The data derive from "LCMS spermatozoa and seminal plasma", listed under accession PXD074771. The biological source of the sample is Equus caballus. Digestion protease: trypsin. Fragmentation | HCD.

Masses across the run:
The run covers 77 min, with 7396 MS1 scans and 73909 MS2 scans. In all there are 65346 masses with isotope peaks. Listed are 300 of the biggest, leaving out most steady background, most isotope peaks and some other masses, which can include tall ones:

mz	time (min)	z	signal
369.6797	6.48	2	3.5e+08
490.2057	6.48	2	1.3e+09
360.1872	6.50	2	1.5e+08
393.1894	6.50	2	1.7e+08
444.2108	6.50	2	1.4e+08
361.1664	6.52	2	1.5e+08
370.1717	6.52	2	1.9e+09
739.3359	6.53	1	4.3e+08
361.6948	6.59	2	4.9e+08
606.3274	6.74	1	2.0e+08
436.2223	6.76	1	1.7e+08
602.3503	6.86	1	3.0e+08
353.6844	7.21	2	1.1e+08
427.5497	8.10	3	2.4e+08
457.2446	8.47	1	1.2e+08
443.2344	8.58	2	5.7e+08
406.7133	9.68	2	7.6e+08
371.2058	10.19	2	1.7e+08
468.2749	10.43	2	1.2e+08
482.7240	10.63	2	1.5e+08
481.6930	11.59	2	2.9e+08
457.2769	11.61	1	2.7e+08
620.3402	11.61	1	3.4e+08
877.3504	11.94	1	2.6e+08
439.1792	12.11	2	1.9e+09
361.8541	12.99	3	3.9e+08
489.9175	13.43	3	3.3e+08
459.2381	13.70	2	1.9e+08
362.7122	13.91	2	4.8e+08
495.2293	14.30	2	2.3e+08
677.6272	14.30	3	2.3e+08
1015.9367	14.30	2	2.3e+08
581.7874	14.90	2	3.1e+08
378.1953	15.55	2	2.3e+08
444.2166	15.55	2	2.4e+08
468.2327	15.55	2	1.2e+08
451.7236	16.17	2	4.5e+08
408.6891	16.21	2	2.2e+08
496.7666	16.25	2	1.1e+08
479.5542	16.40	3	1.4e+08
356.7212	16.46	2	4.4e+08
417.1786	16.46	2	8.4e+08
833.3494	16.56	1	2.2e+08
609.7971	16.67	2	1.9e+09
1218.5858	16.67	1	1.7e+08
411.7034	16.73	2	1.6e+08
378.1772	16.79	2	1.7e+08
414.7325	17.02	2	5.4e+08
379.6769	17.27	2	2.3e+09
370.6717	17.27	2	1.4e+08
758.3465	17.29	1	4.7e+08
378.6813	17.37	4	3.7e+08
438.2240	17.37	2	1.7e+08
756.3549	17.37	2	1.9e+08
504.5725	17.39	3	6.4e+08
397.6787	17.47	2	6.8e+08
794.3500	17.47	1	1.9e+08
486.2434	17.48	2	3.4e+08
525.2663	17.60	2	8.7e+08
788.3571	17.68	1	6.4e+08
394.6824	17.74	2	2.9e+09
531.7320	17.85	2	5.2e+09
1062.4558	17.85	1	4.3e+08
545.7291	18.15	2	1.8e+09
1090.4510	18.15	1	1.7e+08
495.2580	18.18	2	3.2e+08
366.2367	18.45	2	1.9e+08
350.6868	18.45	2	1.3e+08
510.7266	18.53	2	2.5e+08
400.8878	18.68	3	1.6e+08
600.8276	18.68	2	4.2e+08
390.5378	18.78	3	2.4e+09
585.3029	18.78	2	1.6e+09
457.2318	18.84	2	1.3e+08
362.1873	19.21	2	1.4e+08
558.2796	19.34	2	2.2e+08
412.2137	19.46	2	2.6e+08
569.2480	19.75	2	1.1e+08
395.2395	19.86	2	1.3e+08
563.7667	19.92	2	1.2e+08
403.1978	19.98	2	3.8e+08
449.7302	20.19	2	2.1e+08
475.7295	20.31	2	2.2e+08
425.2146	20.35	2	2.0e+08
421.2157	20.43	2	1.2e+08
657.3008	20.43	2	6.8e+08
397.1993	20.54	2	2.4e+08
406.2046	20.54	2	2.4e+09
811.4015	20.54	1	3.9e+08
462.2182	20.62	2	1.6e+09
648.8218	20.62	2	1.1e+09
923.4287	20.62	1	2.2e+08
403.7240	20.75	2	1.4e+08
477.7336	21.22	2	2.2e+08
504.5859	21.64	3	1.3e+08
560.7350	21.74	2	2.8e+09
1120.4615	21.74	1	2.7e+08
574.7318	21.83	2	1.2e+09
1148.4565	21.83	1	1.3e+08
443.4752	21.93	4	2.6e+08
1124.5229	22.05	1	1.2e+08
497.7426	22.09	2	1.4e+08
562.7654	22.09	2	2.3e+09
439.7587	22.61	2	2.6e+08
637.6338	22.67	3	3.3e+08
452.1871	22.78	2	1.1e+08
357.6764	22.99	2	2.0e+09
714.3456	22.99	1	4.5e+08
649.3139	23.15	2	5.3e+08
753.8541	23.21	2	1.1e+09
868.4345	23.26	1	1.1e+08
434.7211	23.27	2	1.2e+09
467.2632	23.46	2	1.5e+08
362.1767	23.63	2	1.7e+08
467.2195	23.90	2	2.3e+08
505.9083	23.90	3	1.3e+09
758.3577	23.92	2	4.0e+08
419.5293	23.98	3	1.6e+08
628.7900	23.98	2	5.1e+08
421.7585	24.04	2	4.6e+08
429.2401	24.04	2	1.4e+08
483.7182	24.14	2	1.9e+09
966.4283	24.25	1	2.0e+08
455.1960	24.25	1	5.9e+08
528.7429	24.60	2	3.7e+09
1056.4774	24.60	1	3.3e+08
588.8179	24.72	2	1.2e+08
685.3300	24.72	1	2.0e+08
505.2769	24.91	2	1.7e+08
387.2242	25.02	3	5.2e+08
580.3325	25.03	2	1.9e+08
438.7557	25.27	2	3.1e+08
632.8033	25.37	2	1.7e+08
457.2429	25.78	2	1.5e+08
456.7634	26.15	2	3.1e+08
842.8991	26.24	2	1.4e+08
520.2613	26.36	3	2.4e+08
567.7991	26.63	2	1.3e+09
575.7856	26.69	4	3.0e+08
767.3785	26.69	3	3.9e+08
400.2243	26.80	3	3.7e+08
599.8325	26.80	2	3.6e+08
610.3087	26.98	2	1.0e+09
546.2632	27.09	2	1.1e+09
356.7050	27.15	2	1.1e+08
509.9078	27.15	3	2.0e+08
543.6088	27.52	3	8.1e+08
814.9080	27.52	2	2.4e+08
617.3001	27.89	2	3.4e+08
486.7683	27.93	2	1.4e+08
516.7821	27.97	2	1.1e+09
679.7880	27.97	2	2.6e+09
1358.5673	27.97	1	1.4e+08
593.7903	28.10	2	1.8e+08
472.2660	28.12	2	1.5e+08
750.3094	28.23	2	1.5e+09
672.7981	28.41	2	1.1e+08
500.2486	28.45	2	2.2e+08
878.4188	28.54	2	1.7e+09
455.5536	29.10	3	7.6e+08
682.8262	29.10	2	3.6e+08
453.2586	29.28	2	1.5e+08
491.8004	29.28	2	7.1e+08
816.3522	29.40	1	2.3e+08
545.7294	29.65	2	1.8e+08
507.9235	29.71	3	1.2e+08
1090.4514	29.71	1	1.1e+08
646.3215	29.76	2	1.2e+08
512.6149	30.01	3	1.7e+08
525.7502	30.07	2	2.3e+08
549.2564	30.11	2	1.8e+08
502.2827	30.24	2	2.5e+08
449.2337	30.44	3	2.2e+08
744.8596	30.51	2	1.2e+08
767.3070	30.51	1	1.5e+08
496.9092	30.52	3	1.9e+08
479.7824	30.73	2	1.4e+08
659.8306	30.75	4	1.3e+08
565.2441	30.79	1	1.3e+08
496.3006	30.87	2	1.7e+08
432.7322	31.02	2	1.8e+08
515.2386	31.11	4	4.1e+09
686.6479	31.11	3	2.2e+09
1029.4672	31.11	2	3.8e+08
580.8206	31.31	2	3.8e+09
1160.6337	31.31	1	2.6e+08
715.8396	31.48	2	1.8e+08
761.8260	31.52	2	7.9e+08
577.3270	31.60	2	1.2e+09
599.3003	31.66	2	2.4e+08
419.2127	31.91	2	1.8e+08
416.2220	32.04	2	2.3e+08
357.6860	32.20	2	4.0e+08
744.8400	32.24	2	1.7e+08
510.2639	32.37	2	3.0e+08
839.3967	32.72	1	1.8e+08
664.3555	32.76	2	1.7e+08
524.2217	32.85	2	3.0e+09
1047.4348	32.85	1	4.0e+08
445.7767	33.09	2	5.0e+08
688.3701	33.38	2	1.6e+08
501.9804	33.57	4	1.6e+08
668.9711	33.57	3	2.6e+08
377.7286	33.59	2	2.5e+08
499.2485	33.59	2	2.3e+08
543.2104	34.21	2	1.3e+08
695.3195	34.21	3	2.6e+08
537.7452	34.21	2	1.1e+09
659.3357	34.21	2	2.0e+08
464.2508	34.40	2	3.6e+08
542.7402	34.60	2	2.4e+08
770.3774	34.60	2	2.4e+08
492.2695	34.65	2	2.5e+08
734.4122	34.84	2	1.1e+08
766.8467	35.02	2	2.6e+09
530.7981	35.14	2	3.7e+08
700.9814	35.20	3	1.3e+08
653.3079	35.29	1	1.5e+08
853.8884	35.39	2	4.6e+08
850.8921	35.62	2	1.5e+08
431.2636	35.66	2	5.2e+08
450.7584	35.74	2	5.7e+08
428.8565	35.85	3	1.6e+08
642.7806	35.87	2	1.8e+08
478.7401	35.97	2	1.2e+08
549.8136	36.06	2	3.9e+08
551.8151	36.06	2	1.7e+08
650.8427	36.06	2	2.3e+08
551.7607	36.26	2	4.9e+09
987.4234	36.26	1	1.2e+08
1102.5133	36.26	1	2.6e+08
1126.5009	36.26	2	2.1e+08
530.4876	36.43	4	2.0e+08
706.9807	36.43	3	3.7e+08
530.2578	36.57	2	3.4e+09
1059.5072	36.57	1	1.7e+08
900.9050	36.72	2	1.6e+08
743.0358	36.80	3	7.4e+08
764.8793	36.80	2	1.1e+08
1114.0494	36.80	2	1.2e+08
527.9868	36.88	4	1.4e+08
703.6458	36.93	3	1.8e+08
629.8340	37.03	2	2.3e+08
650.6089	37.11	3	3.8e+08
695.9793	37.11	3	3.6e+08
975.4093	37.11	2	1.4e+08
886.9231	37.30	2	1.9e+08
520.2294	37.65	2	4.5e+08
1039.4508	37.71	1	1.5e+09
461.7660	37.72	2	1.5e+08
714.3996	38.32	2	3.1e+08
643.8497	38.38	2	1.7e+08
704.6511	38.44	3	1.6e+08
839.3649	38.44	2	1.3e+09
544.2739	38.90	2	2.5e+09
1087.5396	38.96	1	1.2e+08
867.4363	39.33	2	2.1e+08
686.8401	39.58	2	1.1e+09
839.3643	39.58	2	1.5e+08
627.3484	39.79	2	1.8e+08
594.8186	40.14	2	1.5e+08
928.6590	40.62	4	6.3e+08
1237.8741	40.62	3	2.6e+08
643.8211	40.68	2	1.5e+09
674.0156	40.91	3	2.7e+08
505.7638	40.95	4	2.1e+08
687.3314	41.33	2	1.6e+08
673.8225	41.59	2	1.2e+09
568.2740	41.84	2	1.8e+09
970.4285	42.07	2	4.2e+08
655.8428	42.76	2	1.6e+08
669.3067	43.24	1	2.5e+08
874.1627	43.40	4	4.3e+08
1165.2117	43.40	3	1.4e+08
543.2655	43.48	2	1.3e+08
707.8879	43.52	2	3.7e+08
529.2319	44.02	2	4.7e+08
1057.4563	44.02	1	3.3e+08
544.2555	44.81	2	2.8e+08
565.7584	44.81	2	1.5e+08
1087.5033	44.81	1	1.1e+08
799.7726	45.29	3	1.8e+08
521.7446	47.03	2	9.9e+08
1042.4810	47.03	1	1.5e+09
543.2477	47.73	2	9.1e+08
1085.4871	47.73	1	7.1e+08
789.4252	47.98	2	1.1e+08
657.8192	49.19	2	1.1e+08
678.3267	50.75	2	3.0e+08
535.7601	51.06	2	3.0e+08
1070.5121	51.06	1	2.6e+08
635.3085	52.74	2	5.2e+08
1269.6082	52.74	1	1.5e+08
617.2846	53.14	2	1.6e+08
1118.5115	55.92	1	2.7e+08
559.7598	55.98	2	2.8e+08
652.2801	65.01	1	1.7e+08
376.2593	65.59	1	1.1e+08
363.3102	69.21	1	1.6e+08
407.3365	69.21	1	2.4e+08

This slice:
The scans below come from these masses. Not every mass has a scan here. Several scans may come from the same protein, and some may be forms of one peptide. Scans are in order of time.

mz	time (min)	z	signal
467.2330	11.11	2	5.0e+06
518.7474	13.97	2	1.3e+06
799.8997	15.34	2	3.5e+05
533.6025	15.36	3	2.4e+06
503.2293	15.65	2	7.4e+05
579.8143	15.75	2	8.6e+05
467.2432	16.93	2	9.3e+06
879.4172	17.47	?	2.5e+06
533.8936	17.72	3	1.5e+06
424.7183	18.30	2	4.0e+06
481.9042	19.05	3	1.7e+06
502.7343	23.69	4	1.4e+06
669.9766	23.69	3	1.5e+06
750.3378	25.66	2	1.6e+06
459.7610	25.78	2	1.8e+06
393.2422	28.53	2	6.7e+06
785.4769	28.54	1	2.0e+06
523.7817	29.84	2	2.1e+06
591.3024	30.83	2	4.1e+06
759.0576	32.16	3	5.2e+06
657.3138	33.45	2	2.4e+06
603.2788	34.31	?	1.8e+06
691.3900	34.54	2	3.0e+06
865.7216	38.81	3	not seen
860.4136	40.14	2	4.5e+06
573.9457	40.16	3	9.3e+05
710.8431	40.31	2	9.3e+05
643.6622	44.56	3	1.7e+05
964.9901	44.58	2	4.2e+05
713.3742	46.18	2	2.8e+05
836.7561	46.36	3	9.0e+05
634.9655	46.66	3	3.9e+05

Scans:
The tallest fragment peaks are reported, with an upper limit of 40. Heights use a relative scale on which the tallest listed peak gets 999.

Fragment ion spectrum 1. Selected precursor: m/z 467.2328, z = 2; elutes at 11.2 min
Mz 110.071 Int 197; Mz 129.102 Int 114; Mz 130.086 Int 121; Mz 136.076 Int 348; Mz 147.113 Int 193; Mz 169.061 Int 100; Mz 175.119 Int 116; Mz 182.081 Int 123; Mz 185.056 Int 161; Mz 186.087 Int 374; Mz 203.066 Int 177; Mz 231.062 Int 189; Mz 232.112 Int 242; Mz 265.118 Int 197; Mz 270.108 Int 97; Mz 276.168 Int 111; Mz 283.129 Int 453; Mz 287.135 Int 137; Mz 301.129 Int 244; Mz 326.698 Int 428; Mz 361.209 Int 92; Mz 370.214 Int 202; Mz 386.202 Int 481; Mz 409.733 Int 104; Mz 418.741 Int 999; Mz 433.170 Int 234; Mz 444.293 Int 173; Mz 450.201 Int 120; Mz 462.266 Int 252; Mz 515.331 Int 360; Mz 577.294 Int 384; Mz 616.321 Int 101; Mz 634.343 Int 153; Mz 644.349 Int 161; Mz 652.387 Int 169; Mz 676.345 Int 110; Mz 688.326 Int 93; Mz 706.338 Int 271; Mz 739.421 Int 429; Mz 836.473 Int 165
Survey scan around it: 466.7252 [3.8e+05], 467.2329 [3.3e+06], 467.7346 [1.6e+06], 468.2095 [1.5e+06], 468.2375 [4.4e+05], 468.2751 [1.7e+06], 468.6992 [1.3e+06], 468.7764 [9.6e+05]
What each peak is:
147.113 → y1 +K
301.129 → b2 +YH
129.102 → y1-H2O
130.086 → y1-NH3
616.321 → y5-NH3
110.071 → immonium H
136.076 → immonium Y
Peptide candidates: {"YHQTWAK": 0.80}
Protein: Glucosylceramidase (GBA1, F6WDY8), if the peptide is right

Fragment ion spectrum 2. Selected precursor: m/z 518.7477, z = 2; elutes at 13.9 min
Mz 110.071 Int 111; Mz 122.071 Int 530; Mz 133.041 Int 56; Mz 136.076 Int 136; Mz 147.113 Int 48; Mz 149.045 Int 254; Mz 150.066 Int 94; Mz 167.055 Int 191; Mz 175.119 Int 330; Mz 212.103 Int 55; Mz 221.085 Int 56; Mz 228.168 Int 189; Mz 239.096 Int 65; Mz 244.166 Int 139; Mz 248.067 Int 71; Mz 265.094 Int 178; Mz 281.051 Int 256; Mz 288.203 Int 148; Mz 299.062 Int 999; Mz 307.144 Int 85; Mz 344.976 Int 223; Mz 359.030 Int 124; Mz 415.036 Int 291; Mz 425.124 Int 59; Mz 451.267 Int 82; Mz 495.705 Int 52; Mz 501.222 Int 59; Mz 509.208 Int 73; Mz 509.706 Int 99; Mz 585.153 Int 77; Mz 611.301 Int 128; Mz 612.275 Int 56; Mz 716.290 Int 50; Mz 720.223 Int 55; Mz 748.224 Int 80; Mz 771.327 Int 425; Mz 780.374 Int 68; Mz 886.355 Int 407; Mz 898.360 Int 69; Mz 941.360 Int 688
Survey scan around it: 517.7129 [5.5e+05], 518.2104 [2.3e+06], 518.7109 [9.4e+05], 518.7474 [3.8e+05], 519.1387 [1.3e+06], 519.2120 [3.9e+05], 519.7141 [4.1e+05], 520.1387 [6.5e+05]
What each peak is:
147.113 → y1 +K
244.166 → y2 +P
780.374 → y6
136.076 → immonium Y
Peptide candidates: {"QQMQNYPK": 0.90}
Protein: Tetraspanin (CD63, F7CEQ2)

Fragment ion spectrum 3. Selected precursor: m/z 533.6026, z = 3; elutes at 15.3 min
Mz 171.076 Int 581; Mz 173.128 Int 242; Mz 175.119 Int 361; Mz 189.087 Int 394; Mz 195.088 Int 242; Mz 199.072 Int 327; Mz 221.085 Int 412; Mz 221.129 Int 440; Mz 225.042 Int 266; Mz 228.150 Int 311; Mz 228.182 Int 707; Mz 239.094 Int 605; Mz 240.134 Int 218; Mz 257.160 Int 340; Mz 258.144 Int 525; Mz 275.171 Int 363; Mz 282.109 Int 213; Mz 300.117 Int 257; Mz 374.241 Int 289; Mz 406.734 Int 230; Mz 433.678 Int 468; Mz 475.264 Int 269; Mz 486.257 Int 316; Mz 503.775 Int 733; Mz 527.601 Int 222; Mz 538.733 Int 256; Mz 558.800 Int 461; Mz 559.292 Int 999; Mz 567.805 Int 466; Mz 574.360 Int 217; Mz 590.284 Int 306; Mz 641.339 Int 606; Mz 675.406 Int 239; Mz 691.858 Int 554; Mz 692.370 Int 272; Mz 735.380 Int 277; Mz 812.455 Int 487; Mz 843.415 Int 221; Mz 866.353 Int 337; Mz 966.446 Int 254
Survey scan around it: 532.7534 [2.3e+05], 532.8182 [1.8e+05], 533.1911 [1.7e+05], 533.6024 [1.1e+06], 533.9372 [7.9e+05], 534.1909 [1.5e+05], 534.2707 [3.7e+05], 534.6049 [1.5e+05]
What each peak is:
275.171 → y2 +QK
374.241 → y3 +V
574.360 → y5 +SI
675.406 → y6 +T
812.455 → y7 +H
406.734 → y7++
475.264 → y8++ +H
503.775 → y9++ +G
567.805 → y10++ +Q
641.339 → y11++ +F
691.858 → y12++ +T
735.380 → y13++ +S
257.160 → y2-H2O
258.144 → y2-NH3
558.800 → y10-H2O++
559.292 → y10-NH3++
199.072 → b2-H2O
300.117 → b3-H2O
189.087 → a2
527.601 → parent-H2O+++
195.088 → int. GH
Peptide candidates: {"ESTFQGHHTSIVQK": 0.99}
Protein: Cytochrome c oxidase subunit 3 (MT-CO3, P48661)

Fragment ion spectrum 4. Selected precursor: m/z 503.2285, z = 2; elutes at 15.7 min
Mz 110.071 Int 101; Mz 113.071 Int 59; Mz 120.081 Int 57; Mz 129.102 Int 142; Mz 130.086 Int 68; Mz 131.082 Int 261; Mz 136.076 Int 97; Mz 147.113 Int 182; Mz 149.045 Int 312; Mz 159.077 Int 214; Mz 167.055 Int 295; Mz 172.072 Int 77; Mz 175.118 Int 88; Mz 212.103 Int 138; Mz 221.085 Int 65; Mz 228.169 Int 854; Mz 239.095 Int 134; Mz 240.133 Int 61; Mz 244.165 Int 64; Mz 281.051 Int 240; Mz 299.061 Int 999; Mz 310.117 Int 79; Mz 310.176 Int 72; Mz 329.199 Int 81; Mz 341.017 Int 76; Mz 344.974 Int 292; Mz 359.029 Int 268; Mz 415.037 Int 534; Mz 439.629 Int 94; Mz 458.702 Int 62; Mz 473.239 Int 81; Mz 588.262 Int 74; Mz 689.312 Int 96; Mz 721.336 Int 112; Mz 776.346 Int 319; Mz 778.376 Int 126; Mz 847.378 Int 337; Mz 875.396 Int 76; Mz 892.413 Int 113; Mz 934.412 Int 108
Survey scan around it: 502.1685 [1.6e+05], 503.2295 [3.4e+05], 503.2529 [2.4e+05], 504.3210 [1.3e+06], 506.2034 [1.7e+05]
What each peak is:
147.113 → y1 +K
310.176 → y2 +Y
473.239 → y3 +Y
588.262 → y4 +D
689.312 → y5 +T
776.346 → y6 +S
847.378 → y7 +A
934.412 → y8 +S
159.077 → b2 +AS
129.102 → y1-H2O
130.086 → y1-NH3
458.702 → y8-H2O++
212.103 → b3-H2O
131.082 → a2
136.076 → immonium Y
Peptide candidates: {"ASASTDYYK": 0.99}
Protein: Pyruvate dehydrogenase E1 component subunit alpha (PDHA2, A0A5F5PZG6)

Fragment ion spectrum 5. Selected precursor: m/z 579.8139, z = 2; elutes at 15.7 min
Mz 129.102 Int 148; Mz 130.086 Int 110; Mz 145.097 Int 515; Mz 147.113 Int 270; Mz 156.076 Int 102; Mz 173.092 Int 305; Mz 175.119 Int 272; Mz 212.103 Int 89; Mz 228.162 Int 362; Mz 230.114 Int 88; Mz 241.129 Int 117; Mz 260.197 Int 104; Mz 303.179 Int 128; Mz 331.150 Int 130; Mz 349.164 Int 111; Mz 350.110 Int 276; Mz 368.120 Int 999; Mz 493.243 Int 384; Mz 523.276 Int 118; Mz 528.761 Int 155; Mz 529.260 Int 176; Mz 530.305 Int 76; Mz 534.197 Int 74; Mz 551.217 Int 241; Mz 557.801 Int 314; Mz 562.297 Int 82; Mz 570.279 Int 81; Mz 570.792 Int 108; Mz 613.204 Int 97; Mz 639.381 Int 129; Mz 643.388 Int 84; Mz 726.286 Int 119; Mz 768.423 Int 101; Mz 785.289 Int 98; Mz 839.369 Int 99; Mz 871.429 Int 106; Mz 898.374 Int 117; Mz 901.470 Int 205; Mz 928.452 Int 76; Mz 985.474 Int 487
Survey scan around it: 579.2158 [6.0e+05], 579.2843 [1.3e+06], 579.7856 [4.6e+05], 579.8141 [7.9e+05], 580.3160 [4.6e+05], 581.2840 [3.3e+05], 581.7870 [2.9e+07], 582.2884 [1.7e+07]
What each peak is:
175.119 → y1 +R
530.305 → y4 +QNI
643.388 → y5 +I
901.470 → y7 +EE
871.429 → b7
241.129 → b2-NH3
Peptide candidates: {"TREEIQNIR": 0.90}
Protein: Pyruvate dehydrogenase E1 component subunit alpha (PDHA2, A0A5F5PZG6)
Apparently also in the isolation window: TAGC[+57.0215]EHELLK/2 at m/z 579.28, with y1 147.113, b2 173.092, b3 230.114, y2 260.197, y5 639.381, y6 768.423, b7 785.289, b8 898.374, y7 928.452, y8 985.474

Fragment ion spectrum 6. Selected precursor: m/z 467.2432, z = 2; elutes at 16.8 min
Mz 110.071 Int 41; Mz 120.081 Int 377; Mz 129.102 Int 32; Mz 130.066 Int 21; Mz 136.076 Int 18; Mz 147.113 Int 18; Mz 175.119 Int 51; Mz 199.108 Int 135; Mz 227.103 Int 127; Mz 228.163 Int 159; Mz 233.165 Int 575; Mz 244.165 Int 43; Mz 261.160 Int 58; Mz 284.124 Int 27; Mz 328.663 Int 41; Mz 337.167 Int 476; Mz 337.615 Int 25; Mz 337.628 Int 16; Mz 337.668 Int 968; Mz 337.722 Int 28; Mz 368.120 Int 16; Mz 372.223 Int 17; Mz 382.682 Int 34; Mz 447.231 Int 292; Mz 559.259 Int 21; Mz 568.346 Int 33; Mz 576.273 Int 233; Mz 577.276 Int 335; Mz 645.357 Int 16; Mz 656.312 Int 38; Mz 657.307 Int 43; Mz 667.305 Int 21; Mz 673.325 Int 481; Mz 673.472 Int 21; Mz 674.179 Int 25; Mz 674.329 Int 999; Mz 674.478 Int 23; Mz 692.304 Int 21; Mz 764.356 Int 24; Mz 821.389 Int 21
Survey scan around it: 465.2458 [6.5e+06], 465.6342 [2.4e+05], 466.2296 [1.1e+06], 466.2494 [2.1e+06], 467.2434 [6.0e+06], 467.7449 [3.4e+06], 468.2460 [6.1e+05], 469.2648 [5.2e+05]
What each peak is:
175.119 → y1 +R
447.231 → y4 +GSQ
576.273 → y5 +E
673.325 → y6 +P
337.167 → y6++
261.160 → b2 +FI
233.165 → a2
199.108 → int. PE-CO
227.103 → int. PE
284.124 → int. PEG
120.081 → immonium F
Peptide candidates: {"FIPEGSQR": 0.98}
Protein: Glucosylceramidase (GBA1, F6WDY8)

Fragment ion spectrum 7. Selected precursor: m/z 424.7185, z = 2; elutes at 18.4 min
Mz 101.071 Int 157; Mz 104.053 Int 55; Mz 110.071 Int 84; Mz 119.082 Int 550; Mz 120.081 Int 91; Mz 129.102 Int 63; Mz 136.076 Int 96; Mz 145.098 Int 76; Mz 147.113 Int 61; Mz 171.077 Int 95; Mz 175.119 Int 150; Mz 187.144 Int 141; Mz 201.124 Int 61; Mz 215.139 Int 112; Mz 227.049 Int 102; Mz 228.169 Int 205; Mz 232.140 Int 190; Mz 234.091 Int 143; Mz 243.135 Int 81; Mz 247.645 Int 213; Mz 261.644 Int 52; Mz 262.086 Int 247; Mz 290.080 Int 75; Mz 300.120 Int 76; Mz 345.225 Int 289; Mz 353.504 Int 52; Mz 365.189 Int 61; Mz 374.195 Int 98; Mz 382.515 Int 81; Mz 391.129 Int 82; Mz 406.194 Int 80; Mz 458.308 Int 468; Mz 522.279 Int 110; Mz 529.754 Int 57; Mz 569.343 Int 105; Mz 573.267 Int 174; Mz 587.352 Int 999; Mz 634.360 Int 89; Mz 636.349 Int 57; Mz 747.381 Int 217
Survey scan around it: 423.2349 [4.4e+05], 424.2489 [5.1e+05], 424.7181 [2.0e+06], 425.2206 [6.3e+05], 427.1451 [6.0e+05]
What each peak is:
175.119 → y1 +R
232.140 → y2 +G
345.225 → y3 +I
458.308 → y4 +I
587.352 → y5 +E
747.381 → y6 +C[+57.0215]
374.195 → y6++
262.086 → b2 +TC[+57.0215]
391.129 → b3 +E
569.343 → y5-H2O
365.189 → y6-H2O++
234.091 → a2
215.139 → int. EI-CO
243.135 → int. EI
290.080 → int. C[+57.0215]E
Peptide candidates: {"TC[+57.0215]EIIGR": 0.99}
Protein: ADAM metallopeptidase domain 18 (LOC100056890, A0A9L0R357)

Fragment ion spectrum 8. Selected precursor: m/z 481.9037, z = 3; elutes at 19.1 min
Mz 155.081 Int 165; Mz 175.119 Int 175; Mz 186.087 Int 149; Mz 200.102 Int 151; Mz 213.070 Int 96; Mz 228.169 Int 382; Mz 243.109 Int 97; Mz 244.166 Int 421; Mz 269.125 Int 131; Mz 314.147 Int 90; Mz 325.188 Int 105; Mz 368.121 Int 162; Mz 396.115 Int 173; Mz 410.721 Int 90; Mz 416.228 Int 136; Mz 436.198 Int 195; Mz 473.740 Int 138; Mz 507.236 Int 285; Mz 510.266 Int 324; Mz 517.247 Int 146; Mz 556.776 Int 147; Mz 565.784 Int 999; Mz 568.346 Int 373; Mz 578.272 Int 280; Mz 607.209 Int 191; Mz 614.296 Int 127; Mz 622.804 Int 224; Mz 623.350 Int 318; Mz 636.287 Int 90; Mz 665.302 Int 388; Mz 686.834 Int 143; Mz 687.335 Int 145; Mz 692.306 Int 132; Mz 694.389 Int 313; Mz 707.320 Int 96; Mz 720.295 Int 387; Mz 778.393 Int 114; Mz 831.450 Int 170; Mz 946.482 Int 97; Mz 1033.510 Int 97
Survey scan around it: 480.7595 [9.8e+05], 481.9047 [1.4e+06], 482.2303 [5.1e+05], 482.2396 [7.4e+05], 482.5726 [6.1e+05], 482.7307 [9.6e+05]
What each peak is:
175.119 → y1 +R
510.266 → y4 +TAY
623.350 → y5 +I
694.389 → y6 +A
831.450 → y7 +H
416.228 → y7++
946.482 → y8 +D
473.740 → y8++
1033.510 → y9 +S
565.784 → y10++ +P
622.804 → y11++ +N
686.834 → y13++ +GA
200.102 → b3 +AGA
314.147 → b4 +N
556.776 → y10-H2O++
614.296 → y11-NH3++
186.087 → int. AN
243.109 → int. GAN
687.335 → y13++ iso1
Peptide candidates: {"AGANPSDHAITAYR": 0.99}
Protein: Pyruvate dehydrogenase E1 component subunit alpha (PDHA2, A0A5F5PZG6)

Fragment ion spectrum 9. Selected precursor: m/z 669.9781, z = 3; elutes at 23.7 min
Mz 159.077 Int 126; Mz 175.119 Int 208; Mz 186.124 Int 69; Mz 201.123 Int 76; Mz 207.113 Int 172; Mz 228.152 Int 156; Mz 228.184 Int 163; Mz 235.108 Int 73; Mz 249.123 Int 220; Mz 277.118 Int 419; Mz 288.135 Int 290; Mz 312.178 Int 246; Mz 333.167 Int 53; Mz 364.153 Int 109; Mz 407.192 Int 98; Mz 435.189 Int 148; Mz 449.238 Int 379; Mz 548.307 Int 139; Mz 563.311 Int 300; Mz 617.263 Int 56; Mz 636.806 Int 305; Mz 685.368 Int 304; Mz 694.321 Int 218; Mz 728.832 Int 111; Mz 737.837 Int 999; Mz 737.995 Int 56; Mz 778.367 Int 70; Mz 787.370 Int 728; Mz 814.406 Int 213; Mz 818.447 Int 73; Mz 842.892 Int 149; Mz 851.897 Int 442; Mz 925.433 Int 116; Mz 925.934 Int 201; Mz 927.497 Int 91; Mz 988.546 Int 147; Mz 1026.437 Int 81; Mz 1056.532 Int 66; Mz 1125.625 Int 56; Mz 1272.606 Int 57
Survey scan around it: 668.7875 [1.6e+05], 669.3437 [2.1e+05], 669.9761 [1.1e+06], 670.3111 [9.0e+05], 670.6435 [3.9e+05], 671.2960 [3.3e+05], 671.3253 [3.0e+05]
What each peak is:
175.119 → y1 +R
312.178 → y2 +H
449.238 → y3 +H
548.307 → y4 +V
685.368 → y5 +H
814.406 → y6 +E
927.497 → y7 +L
1056.532 → y8 +E
1272.606 → y10 +SE
636.806 → y10++
694.321 → y11++ +D
737.837 → y12++ +S
787.370 → y13++ +V
851.897 → y14++ +E
925.433 → y15++ +F
159.077 → b2 +AS
435.189 → b4 +FE
728.832 → y12-H2O++
778.367 → y13-H2O++
842.892 → y14-H2O++
288.135 → b3-H2O
407.192 → a4
207.113 → int. SF-CO
235.108 → int. SF
249.123 → int. FE-CO
277.118 → int. FE
364.153 → int. SFE
925.934 → y15++ iso1
Peptide candidates: {"ASFEVSDSEELEHVHHR": 0.99}
Protein: ATP-dependent 6-phosphofructokinase (PFKP, A0A3Q2H4G7)

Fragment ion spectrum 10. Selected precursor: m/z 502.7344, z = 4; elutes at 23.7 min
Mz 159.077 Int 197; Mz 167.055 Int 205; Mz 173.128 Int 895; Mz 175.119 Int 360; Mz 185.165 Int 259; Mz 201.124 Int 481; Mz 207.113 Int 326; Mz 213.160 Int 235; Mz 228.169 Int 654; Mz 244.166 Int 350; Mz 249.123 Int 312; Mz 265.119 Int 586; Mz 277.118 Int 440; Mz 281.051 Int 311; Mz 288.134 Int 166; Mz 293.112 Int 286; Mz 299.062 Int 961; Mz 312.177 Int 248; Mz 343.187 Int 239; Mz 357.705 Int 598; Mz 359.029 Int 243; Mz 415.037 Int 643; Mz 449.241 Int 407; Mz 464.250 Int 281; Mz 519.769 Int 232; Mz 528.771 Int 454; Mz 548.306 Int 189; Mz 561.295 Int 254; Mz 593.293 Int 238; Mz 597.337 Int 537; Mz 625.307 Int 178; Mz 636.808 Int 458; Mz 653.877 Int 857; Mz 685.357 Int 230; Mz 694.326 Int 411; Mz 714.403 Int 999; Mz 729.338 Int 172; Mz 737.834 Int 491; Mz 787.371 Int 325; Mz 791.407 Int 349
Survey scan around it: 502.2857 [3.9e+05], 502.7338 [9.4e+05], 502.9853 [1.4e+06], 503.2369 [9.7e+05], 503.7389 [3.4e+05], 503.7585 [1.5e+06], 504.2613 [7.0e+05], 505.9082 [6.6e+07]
The same neutral mass as scan 9, at another charge and at about the same time. Recurring here: scan 9's y2, y3, y4, y5, y10++, y11++, y12++ and y13++.
What each peak is:
175.119 → y1 +R
312.177 → y2 +H
449.241 → y3 +H
548.306 → y4 +V
685.357 → y5 +H
343.187 → y5++
464.250 → y7++ +LE
528.771 → y8++ +E
593.293 → y9++ +E
636.808 → y10++ +S
694.326 → y11++ +D
737.834 → y12++ +S
787.371 → y13++ +V
159.077 → b2 +AS
519.769 → y8-H2O++
288.134 → b3-H2O
Peptide candidates: {"ASFEVSDSEELEHVHHR": 0.99}
Protein: ATP-dependent 6-phosphofructokinase (PFKP, A0A3Q2H4G7)

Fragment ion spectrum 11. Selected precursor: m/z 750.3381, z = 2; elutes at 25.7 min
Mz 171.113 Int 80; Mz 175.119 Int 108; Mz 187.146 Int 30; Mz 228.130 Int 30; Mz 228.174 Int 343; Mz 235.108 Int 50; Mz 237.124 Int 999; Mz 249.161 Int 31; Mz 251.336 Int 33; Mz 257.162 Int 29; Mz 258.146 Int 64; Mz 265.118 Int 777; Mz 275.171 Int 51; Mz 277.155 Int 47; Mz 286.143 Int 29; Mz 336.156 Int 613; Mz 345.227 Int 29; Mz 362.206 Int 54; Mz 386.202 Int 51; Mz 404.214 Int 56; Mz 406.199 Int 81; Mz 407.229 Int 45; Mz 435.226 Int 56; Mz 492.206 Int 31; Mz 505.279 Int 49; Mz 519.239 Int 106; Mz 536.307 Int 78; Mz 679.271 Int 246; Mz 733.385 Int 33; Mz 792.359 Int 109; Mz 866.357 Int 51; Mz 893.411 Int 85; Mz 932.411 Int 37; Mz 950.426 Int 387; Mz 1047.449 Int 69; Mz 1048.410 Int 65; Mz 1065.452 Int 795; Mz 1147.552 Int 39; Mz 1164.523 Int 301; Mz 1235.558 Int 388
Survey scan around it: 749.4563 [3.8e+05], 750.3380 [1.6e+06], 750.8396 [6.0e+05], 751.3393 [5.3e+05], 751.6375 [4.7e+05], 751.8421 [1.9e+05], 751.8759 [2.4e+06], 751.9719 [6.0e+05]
What each peak is:
275.171 → y2 +QK
404.214 → y3 +E
519.239 → y4 +D
679.271 → y5 +C[+57.0215]
792.359 → y6 +I
893.411 → y7 +T
950.426 → y8 +G
1065.452 → y9 +D
1164.523 → y10 +V
1235.558 → y11 +A
265.118 → b2 +TY
336.156 → b3 +A
435.226 → b4 +V
257.162 → y2-H2O
258.146 → y2-NH3
386.202 → y3-H2O
932.411 → y8-H2O
1047.449 → y9-H2O
237.124 → a2
407.229 → a4
171.113 → int. AV
235.108 → int. YA
286.143 → int. AVD
Peptide candidates: {"TYAVDGTIC[+57.0215]DEQK": 0.99}
Protein: ADAM metallopeptidase domain 18 (LOC100056890, A0A9L0R357)

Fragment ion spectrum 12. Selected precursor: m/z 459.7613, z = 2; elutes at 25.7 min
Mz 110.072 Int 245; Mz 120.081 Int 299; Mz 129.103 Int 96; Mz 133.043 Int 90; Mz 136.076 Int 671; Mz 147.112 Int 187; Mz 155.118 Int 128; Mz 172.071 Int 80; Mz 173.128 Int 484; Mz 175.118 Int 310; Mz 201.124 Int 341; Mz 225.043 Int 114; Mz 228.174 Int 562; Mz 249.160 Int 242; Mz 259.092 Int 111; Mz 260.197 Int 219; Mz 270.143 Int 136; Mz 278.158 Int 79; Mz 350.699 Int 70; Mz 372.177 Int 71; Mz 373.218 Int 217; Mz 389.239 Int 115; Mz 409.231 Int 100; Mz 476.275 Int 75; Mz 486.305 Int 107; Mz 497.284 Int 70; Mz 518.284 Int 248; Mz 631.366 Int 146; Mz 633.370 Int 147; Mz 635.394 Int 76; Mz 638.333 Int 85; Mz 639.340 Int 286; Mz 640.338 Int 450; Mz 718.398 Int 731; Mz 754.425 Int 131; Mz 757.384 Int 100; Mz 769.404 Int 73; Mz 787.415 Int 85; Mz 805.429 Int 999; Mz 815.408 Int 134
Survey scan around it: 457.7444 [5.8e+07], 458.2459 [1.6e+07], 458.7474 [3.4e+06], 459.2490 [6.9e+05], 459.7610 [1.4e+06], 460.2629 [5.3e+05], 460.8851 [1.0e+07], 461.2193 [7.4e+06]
What each peak is:
147.112 → y1 +K
260.197 → y2 +L
389.239 → y3 +E
518.284 → y4 +E
631.366 → y5 +I
718.398 → y6 +S
805.429 → y7 +S
201.124 → b2 +LS
129.103 → y1-H2O
350.699 → y6-H2O++
787.415 → y7-H2O
270.143 → b3-H2O
173.128 → a2
259.092 → int. EE
372.177 → int. IEE
Peptide candidates: {"LSSIEELK": 0.99}
Protein: Pyruvate dehydrogenase E1 component subunit alpha (PDHA2, A0A5F5PZG6)

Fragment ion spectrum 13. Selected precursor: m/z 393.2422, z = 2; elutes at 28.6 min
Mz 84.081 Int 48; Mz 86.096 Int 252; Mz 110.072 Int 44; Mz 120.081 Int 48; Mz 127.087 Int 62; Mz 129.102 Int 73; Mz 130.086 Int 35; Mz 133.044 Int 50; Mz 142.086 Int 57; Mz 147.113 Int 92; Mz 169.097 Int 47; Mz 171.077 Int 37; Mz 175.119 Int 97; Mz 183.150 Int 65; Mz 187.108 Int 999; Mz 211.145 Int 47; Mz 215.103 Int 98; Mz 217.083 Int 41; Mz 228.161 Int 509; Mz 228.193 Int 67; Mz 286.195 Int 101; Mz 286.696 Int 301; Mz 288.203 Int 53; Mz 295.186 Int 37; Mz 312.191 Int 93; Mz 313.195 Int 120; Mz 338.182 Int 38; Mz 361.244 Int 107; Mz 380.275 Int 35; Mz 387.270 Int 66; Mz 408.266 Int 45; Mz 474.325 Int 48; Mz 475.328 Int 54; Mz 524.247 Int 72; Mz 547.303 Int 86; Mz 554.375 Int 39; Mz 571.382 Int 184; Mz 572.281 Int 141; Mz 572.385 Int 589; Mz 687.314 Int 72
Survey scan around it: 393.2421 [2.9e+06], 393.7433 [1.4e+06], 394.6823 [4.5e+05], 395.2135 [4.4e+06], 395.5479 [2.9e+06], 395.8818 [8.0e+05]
What each peak is:
147.113 → y1 +K
361.244 → y3 +TI
474.325 → y4 +L
571.382 → y5 +P
286.195 → y5++
215.103 → b2 +DV
129.102 → y1-H2O
130.086 → y1-NH3
187.108 → a2
312.191 → int. PLT
84.081 → immonium K-NH3
86.096 → immonium L/I
Peptide candidates: {"DVPLTIK": 0.90}
Protein: Glucosylceramidase (GBA1, F6WDY8)

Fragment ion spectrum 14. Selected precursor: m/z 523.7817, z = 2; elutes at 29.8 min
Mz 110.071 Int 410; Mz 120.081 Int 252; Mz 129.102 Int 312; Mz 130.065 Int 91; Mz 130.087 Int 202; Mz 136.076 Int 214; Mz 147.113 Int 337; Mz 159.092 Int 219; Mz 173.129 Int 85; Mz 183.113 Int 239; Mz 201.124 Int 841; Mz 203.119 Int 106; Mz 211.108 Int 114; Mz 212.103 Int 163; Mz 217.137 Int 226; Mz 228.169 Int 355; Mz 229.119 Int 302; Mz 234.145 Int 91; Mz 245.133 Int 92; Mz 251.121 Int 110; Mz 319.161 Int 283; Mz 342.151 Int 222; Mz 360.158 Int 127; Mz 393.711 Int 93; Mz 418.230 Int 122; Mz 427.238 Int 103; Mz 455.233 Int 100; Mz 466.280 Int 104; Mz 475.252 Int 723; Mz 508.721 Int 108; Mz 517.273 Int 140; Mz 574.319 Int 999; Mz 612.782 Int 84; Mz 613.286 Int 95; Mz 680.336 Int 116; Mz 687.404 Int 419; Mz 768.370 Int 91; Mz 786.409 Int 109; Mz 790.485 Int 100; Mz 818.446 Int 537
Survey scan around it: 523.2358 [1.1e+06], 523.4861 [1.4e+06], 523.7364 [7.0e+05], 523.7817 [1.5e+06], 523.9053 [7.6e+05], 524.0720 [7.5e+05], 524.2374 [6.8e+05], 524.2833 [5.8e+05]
What each peak is:
147.113 → y1 +K
319.161 → y3 +GD
418.230 → y4 +V
475.252 → y5 +G
574.319 → y6 +V
687.404 → y7 +I
818.446 → y8 +M
229.119 → b2 +EV
360.158 → b3 +M
129.102 → y1-H2O
130.087 → y1-NH3
211.108 → b2-H2O
342.151 → b3-H2O
455.233 → b4-H2O
201.124 → a2
217.137 → int. MI-CO
245.133 → int. MI
Peptide candidates: {"EVMIVGVGDK": 0.99}
Protein: ATP synthase subunit gamma (ATP5F1C, A0A3Q2HP00)

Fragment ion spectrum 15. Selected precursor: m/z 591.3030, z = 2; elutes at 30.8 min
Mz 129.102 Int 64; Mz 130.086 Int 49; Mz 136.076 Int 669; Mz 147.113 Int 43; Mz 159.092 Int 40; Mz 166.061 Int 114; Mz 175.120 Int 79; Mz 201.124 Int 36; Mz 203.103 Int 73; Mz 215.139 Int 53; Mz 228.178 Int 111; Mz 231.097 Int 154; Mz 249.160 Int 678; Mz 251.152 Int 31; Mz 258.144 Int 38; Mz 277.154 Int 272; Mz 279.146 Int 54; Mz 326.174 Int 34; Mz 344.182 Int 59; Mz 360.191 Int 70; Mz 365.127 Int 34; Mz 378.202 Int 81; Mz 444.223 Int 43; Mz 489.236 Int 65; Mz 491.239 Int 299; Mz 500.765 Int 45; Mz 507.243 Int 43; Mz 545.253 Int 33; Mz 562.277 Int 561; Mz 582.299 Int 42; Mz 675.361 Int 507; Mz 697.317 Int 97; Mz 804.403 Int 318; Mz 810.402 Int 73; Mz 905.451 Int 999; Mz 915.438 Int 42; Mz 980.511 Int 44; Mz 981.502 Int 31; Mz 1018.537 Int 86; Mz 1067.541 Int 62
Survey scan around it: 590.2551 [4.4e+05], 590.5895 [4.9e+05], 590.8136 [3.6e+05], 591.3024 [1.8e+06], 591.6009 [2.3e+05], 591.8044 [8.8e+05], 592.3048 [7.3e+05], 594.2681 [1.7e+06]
What each peak is:
175.120 → y1 +R
491.239 → y4 +GQM
562.277 → y5 +A
675.361 → y6 +I
804.403 → y7 +E
905.451 → y8 +T
1018.537 → y9 +L
277.154 → b2 +YL
378.202 → b3 +T
507.243 → b4 +E
545.253 → y5-NH3
444.223 → y8-H2O++
500.765 → y9-H2O++
360.191 → b3-H2O
489.236 → b4-H2O
249.160 → a2
582.299 → parent-H2O++
203.103 → int. TE-CO
215.139 → int. LT
231.097 → int. TE
326.174 → int. LTE-H2O
344.182 → int. LTE
136.076 → immonium Y
Peptide candidates: {"YLTEIAGQMR": 0.99}
Protein: ATP-dependent 6-phosphofructokinase (PFKP, A0A3Q2H4G7)
Apparently also in the isolation window: ISGLIYEETR/2 at m/z 590.81, with b2 201.124, b3 258.144, y5 697.317, y6 810.402, y8 980.511, y9 1067.541

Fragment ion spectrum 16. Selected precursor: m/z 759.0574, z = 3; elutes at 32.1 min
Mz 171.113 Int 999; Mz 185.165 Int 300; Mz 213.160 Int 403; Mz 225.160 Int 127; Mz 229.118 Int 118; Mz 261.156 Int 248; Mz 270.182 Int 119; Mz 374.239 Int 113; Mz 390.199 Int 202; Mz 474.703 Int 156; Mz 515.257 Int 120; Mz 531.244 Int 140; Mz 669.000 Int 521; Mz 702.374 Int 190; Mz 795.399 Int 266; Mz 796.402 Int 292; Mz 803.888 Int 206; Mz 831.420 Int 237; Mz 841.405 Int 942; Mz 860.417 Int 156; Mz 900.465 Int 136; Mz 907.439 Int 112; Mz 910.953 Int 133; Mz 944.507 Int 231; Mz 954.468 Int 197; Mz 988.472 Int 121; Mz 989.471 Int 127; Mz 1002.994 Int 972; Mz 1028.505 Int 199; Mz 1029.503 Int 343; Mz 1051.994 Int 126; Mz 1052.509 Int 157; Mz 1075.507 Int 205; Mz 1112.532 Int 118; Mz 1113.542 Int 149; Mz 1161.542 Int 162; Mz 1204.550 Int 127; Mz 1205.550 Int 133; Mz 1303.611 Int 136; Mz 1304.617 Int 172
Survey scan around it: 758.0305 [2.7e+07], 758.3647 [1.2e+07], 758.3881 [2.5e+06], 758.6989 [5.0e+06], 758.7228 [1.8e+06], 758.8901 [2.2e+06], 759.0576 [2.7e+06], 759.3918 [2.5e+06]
What each peak is: no assignments
Peptide candidates: none found

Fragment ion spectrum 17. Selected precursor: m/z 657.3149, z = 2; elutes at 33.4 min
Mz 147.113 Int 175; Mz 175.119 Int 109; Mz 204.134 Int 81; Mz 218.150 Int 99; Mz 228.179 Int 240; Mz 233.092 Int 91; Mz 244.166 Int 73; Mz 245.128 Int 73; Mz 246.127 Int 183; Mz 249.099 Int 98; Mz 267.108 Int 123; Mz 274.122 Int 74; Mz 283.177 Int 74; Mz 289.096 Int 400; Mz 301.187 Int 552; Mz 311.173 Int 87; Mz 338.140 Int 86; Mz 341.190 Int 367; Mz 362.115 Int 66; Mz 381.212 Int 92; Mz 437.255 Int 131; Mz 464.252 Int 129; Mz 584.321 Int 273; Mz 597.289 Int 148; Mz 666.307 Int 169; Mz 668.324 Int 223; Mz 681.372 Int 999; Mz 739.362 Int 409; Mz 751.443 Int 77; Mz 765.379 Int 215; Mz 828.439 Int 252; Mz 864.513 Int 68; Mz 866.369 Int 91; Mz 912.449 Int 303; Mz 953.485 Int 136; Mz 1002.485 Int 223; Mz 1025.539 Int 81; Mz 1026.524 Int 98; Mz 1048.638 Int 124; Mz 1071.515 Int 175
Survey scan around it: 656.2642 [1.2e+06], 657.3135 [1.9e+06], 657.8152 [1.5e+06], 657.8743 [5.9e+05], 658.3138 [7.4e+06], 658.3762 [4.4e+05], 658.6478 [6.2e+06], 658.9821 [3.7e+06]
What each peak is:
147.113 → y1 +K
204.134 → y2 +G
301.187 → y3 +P
464.252 → y4 +Y
666.307 → y6 +SD
765.379 → y7 +V
912.449 → y8 +F
1025.539 → y9 +L
289.096 → b3 +GAC[+57.0215]
283.177 → y3-H2O
Peptide candidates: {"GAC[+57.0215]LFVSDYPGK": 0.99}
Protein: ADAM metallopeptidase domain 18 (LOC100056890, A0A9L0R357)

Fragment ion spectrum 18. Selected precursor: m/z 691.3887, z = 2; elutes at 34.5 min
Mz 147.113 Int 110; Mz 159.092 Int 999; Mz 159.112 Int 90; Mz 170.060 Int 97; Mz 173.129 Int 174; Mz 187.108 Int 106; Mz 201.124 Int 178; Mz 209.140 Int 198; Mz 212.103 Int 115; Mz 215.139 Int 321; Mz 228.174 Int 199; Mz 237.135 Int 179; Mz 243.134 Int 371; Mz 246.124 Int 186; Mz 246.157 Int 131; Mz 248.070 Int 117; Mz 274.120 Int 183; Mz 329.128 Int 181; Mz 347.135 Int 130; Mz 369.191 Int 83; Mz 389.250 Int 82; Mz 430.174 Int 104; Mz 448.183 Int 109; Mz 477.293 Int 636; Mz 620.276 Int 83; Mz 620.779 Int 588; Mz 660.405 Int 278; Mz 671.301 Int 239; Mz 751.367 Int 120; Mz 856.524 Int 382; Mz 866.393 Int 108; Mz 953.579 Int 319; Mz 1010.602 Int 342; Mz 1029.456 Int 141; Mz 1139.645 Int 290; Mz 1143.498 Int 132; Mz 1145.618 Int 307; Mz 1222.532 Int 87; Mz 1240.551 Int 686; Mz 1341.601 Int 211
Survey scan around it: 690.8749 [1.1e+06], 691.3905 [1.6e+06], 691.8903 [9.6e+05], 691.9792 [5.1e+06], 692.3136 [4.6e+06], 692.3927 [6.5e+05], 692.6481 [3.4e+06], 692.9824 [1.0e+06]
What each peak is:
389.250 → y3 +LTR
660.405 → y6 +TAV
856.524 → y8 +PV
953.579 → y9 +P
477.293 → y9++
1010.602 → y10 +G
1139.645 → y11 +E
243.134 → b2 +LE
215.139 → a2
Peptide candidates: {"LEEGPPVTAVLTR": 0.99}
Protein: Pyruvate dehydrogenase E1 component subunit alpha (PDHA2, A0A5F5PZG6)

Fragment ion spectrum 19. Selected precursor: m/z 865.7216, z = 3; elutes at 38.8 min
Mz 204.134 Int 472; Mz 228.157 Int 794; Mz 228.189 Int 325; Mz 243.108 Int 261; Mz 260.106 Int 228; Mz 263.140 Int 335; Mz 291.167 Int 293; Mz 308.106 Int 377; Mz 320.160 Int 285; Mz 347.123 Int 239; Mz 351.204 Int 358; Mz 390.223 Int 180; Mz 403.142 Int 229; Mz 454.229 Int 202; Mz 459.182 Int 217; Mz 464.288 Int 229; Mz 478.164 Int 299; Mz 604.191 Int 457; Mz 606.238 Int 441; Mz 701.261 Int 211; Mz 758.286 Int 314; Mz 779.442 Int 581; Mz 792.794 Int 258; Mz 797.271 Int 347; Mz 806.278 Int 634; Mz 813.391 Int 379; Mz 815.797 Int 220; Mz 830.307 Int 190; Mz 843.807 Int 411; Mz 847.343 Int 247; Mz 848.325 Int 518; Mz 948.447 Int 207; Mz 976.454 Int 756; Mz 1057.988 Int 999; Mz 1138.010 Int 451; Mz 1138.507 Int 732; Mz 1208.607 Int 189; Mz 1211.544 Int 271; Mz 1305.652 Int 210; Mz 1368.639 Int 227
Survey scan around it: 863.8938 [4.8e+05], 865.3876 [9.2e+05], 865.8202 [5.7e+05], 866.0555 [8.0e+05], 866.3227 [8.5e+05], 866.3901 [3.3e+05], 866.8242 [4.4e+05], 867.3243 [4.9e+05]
What each peak is:
204.134 → y2 +GK
351.204 → y3 +F
464.288 → y4 +L
1208.607 → y10
1305.652 → y11 +P
976.454 → y17++
1057.988 → y18++ +Y
1138.010 → y19++ +C[+57.0215]
1211.544 → y20++ +F
320.160 → b3 +TAF
1138.507 → y19++ iso1
Peptide candidates: {"TAFC[+57.0215]YGGTC[+57.0215]RDPDVQC[+57.0215]LELFGK isolated at M+1": 0.90}
Protein: ADAM metallopeptidase domain 18 (LOC100056890, A0A9L0R357)

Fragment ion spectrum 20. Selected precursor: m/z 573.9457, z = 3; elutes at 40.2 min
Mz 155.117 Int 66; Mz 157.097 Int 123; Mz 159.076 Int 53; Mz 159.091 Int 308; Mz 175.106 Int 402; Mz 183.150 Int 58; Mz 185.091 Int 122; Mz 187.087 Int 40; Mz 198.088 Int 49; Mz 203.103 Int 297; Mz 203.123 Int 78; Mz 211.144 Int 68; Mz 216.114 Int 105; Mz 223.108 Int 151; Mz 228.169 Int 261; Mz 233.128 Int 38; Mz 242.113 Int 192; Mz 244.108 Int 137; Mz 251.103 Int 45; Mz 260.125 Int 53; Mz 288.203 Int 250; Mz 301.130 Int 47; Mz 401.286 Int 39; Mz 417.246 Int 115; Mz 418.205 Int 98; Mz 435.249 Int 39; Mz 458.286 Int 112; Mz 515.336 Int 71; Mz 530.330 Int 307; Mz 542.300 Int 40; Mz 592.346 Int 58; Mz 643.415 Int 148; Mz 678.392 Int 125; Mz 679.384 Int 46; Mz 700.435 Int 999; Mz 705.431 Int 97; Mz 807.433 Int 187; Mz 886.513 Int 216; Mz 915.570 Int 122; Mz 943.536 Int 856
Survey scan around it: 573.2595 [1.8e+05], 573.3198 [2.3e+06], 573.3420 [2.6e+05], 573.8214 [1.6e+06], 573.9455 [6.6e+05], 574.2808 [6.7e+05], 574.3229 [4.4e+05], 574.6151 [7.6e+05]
What each peak is:
288.203 → y2 +IR
401.286 → y3 +I
515.336 → y4 +N
678.392 → y5 +Y
807.433 → y6 +E
251.103 → b2 +SY
223.108 → a2
Peptide candidates: {"SYFSEEGIEYNIIR": 0.90}
Protein: Glucosylceramidase (GBA1, F6WDY8)
Apparently also in the isolation window: TTGWGILEIR/2 at m/z 573.32, with b2 203.103, b3 260.125, y3 417.246, y4 530.330, y5 643.415, y6 700.435, y7 886.513, y8 943.536

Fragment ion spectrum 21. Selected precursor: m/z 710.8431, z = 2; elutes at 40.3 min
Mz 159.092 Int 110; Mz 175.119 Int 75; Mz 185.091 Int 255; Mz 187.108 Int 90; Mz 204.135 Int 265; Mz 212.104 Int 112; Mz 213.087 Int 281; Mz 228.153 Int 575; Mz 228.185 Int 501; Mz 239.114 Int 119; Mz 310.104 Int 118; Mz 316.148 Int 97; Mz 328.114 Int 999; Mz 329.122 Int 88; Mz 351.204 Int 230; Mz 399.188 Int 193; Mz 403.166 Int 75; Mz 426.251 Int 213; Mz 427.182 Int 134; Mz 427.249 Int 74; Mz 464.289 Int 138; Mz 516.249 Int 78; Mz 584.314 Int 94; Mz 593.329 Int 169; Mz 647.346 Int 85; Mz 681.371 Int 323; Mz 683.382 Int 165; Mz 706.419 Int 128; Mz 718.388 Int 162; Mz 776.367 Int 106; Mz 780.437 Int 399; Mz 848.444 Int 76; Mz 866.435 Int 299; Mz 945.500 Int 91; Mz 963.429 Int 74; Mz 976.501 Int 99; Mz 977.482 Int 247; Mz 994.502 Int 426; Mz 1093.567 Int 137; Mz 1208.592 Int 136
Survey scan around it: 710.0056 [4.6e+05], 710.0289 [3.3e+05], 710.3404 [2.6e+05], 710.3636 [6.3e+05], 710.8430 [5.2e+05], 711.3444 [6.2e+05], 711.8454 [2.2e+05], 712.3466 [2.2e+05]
What each peak is:
204.135 → y2 +GK
351.204 → y3 +F
464.289 → y4 +L
593.329 → y5 +E
706.419 → y6 +L
866.435 → y7 +C[+57.0215]
994.502 → y8 +Q
1093.567 → y9 +V
1208.592 → y10 +D
213.087 → b2 +DP
328.114 → b3 +D
427.182 → b4 +V
187.108 → y2-NH3
848.444 → y7-H2O
976.501 → y8-H2O
977.482 → y8-NH3
310.104 → b3-H2O
185.091 → a2
399.188 → a4
403.166 → int. C[+57.0215]LE
516.249 → int. C[+57.0215]LEL
Peptide candidates: {"DPDVQC[+57.0215]LELFGK": 0.99}
Protein: ADAM metallopeptidase domain 18 (LOC100056890, A0A9L0R357)

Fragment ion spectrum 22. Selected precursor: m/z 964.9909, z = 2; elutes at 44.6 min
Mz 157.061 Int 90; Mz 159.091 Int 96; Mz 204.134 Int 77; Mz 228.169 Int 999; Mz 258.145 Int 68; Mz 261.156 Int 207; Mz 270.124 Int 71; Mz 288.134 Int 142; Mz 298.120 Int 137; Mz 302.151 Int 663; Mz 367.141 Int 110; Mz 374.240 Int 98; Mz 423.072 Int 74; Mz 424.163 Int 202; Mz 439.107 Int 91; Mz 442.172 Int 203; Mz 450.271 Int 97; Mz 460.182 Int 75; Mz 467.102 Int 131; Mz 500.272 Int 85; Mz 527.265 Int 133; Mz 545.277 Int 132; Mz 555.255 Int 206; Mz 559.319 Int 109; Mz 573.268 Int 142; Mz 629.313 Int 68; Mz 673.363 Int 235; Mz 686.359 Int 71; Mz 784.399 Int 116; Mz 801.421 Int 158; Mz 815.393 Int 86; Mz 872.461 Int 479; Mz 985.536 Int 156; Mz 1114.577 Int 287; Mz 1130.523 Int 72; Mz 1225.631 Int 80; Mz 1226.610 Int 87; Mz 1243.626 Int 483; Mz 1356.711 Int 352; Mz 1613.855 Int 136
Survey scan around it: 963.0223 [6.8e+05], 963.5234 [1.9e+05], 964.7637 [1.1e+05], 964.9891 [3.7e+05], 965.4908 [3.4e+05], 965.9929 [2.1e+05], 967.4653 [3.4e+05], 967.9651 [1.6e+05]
What each peak is:
261.156 → y2 +NK
374.240 → y3 +I
559.319 → y5 +GQ
673.363 → y6 +N
801.421 → y7 +Q
872.461 → y8 +A
985.536 → y9 +L
1114.577 → y10 +E
1243.626 → y11 +E
1356.711 → y12 +L
1613.855 → y15 +SGL
460.182 → b4
573.268 → b5 +L
815.393 → b7 +LE
784.399 → y7-NH3
1226.610 → y11-NH3
298.120 → b2-H2O
442.172 → b4-H2O
555.255 → b5-H2O
288.134 → a2
258.145 → int. SGL
159.091 → immonium W
Peptide candidates: {"EWSGLLEELAQNGQINK": 0.99}
Protein: ATP-dependent 6-phosphofructokinase (PFKP, A0A3Q2H4G7)

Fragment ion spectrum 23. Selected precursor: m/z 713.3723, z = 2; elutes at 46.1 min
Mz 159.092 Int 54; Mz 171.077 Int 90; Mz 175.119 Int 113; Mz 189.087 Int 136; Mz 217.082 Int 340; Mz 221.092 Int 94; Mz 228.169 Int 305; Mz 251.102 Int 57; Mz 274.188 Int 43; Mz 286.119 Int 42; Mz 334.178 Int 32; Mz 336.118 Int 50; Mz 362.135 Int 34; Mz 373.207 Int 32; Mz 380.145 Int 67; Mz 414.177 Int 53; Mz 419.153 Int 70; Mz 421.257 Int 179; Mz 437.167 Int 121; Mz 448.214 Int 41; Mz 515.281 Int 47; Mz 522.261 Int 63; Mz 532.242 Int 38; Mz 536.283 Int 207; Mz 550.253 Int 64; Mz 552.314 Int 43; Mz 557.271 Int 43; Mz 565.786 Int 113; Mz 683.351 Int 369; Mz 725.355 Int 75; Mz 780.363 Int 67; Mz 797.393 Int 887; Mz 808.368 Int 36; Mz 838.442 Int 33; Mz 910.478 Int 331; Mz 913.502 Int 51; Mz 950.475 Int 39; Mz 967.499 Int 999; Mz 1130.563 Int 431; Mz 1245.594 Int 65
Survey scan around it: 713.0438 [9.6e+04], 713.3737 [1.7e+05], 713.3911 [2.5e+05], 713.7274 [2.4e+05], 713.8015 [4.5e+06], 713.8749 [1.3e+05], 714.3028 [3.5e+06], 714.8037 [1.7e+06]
What each peak is:
515.281 → y5
913.502 → y9
286.119 → b2 +[+27.9949]-WA
414.177 → b3 +Q
797.393 → y8-NH3
159.092 → immonium W
Peptide candidates: {"[+27.9949]-WAQVVLADPEAAK": 0.25}
Protein: Glucosylceramidase (GBA1, F6WDY8), if the peptide is right

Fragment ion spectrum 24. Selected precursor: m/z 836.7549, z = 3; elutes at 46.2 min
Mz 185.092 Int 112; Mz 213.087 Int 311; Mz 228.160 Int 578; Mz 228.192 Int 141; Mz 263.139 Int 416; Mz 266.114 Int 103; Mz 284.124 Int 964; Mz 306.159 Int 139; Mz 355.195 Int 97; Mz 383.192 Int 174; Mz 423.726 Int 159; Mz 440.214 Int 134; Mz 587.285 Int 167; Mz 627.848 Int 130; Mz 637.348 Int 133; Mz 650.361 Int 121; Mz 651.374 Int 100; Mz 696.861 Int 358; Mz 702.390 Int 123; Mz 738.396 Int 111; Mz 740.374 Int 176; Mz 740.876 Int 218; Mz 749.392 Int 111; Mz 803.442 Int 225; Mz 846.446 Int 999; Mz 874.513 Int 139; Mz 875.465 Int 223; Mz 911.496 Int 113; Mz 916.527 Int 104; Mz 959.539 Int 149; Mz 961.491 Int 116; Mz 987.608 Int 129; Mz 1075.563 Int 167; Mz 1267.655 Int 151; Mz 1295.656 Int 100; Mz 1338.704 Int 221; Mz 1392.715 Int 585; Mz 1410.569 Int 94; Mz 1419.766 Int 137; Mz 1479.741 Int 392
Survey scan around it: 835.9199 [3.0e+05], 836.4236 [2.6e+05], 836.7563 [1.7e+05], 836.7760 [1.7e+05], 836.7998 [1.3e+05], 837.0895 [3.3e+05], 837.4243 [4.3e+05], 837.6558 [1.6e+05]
What each peak is:
637.348 → y4
738.396 → y5 +T
875.465 → y6 +H
1075.563 → y8 +SI
1295.656 → y10 +GY
1392.715 → y11 +P
696.861 → y11++
1479.741 → y12 +S
740.374 → y12++
961.491 → y16++
213.087 → b2 +DP
284.124 → b3 +A
383.192 → b4 +V
440.214 → b5 +G
587.285 → b6 +F
266.114 → b3-H2O
185.092 → a2
740.876 → y12++ iso1
Peptide candidates: {"DPAVGFLETVSPGYSIHTYLWR": 0.99}
Protein: Glucosylceramidase (GBA1, F6WDY8)

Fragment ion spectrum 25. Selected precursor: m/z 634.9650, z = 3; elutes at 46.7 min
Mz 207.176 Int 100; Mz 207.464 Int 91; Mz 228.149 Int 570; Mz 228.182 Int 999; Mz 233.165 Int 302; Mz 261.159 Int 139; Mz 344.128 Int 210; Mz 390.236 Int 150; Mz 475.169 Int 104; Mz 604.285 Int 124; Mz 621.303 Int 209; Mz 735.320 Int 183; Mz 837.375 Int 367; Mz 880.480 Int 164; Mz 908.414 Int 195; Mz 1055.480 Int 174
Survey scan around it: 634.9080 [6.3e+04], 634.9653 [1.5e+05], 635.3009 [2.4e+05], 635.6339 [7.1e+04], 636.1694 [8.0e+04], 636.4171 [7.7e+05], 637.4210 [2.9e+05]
What each peak is:
390.236 → y4
621.303 → y6 +AC[+57.0215]
837.375 → y8 +SE
908.414 → y9 +A
1055.480 → y10 +F
261.159 → b2 +LF
604.285 → b5 +PDM
735.320 → b6 +M
233.165 → a2
344.128 → int. PDM
475.169 → int. PDMM
Peptide candidates: {"LFPDMMLFASEAC[+57.0215]VGSK": 0.99}
Protein: Glucosylceramidase (GBA1, F6WDY8)

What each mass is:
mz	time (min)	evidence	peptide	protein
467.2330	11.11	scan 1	YHQTWAK (uncertain)	GBA1, if the peptide is right
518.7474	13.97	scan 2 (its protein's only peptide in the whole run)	QQMQNYPK	CD63 (rests on one peptide)
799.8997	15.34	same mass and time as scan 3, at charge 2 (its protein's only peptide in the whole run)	ESTFQGHHTSIVQK	MT-CO3 (rests on one peptide)
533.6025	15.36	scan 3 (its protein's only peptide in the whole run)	ESTFQGHHTSIVQK	MT-CO3 (rests on one peptide)
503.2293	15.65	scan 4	ASASTDYYK	PDHA2
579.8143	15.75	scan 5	TREEIQNIR	PDHA2
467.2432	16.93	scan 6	FIPEGSQR	GBA1
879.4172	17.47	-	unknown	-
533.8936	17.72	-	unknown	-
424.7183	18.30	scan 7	TC[+57.0215]EIIGR	ADAM metallopeptidase domain 18 (A0A9L0R357)
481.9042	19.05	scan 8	AGANPSDHAITAYR	PDHA2
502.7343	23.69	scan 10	ASFEVSDSEELEHVHHR	PFKP
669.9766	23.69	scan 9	ASFEVSDSEELEHVHHR	PFKP
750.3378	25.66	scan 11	TYAVDGTIC[+57.0215]DEQK	ADAM metallopeptidase domain 18 (A0A9L0R357)
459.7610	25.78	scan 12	LSSIEELK	PDHA2
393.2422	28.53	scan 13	DVPLTIK	GBA1
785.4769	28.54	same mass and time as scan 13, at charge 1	DVPLTIK	GBA1
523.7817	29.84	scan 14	EVMIVGVGDK	ATP5F1C
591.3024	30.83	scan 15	YLTEIAGQMR	PFKP
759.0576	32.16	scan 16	unknown	-
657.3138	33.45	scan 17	GAC[+57.0215]LFVSDYPGK	ADAM metallopeptidase domain 18 (A0A9L0R357)
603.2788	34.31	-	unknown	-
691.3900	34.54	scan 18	LEEGPPVTAVLTR	PDHA2
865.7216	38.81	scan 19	TAFC[+57.0215]YGGTC[+57.0215]RDPDVQC[+57.0215]LELFGK isolated at M+1	ADAM metallopeptidase domain 18 (A0A9L0R357)
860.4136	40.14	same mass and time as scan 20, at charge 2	SYFSEEGIEYNIIR	GBA1
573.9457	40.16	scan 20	SYFSEEGIEYNIIR	GBA1
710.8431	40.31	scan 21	DPDVQC[+57.0215]LELFGK	ADAM metallopeptidase domain 18 (A0A9L0R357)
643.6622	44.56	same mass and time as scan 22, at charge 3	EWSGLLEELAQNGQINK	PFKP
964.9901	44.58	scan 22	EWSGLLEELAQNGQINK	PFKP
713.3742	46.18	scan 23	[+27.9949]-WAQVVLADPEAAK (only a guess)	GBA1, if the peptide is right
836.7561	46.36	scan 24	DPAVGFLETVSPGYSIHTYLWR	GBA1
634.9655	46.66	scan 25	LFPDMMLFASEAC[+57.0215]VGSK	GBA1

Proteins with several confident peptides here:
- Scans 4, 5, 8, 12 and 18: 5 peptides of Pyruvate dehydrogenase E1 component subunit alpha (PDHA2, A0A5F5PZG6). These scans cover residues 95-107, 155-168, 285-293, 352-360 and 378-385 of its 439 residues.
- Scans 6, 13, 20, 24 and 25: 5 peptides of Glucosylceramidase (GBA1, F6WDY8). These scans cover residues 198-211, 421-437, 517-524 and 558-586 of its 588 residues. Scans 1 and 23 may belong here too.
- Scans 7, 11, 17, 19 and 21: 5 peptides of ADAM metallopeptidase domain 18 (LOC100056890, A0A9L0R357). These scans cover residues 444-450, 490-511, 593-605 and 610-621 of its 750 residues.
- Scans 9, 10, 15 and 22: 3 peptides of ATP-dependent 6-phosphofructokinase (PFKP, A0A3Q2H4G7). These scans cover residues 141-157, 488-497 and 818-834 of its 842 residues.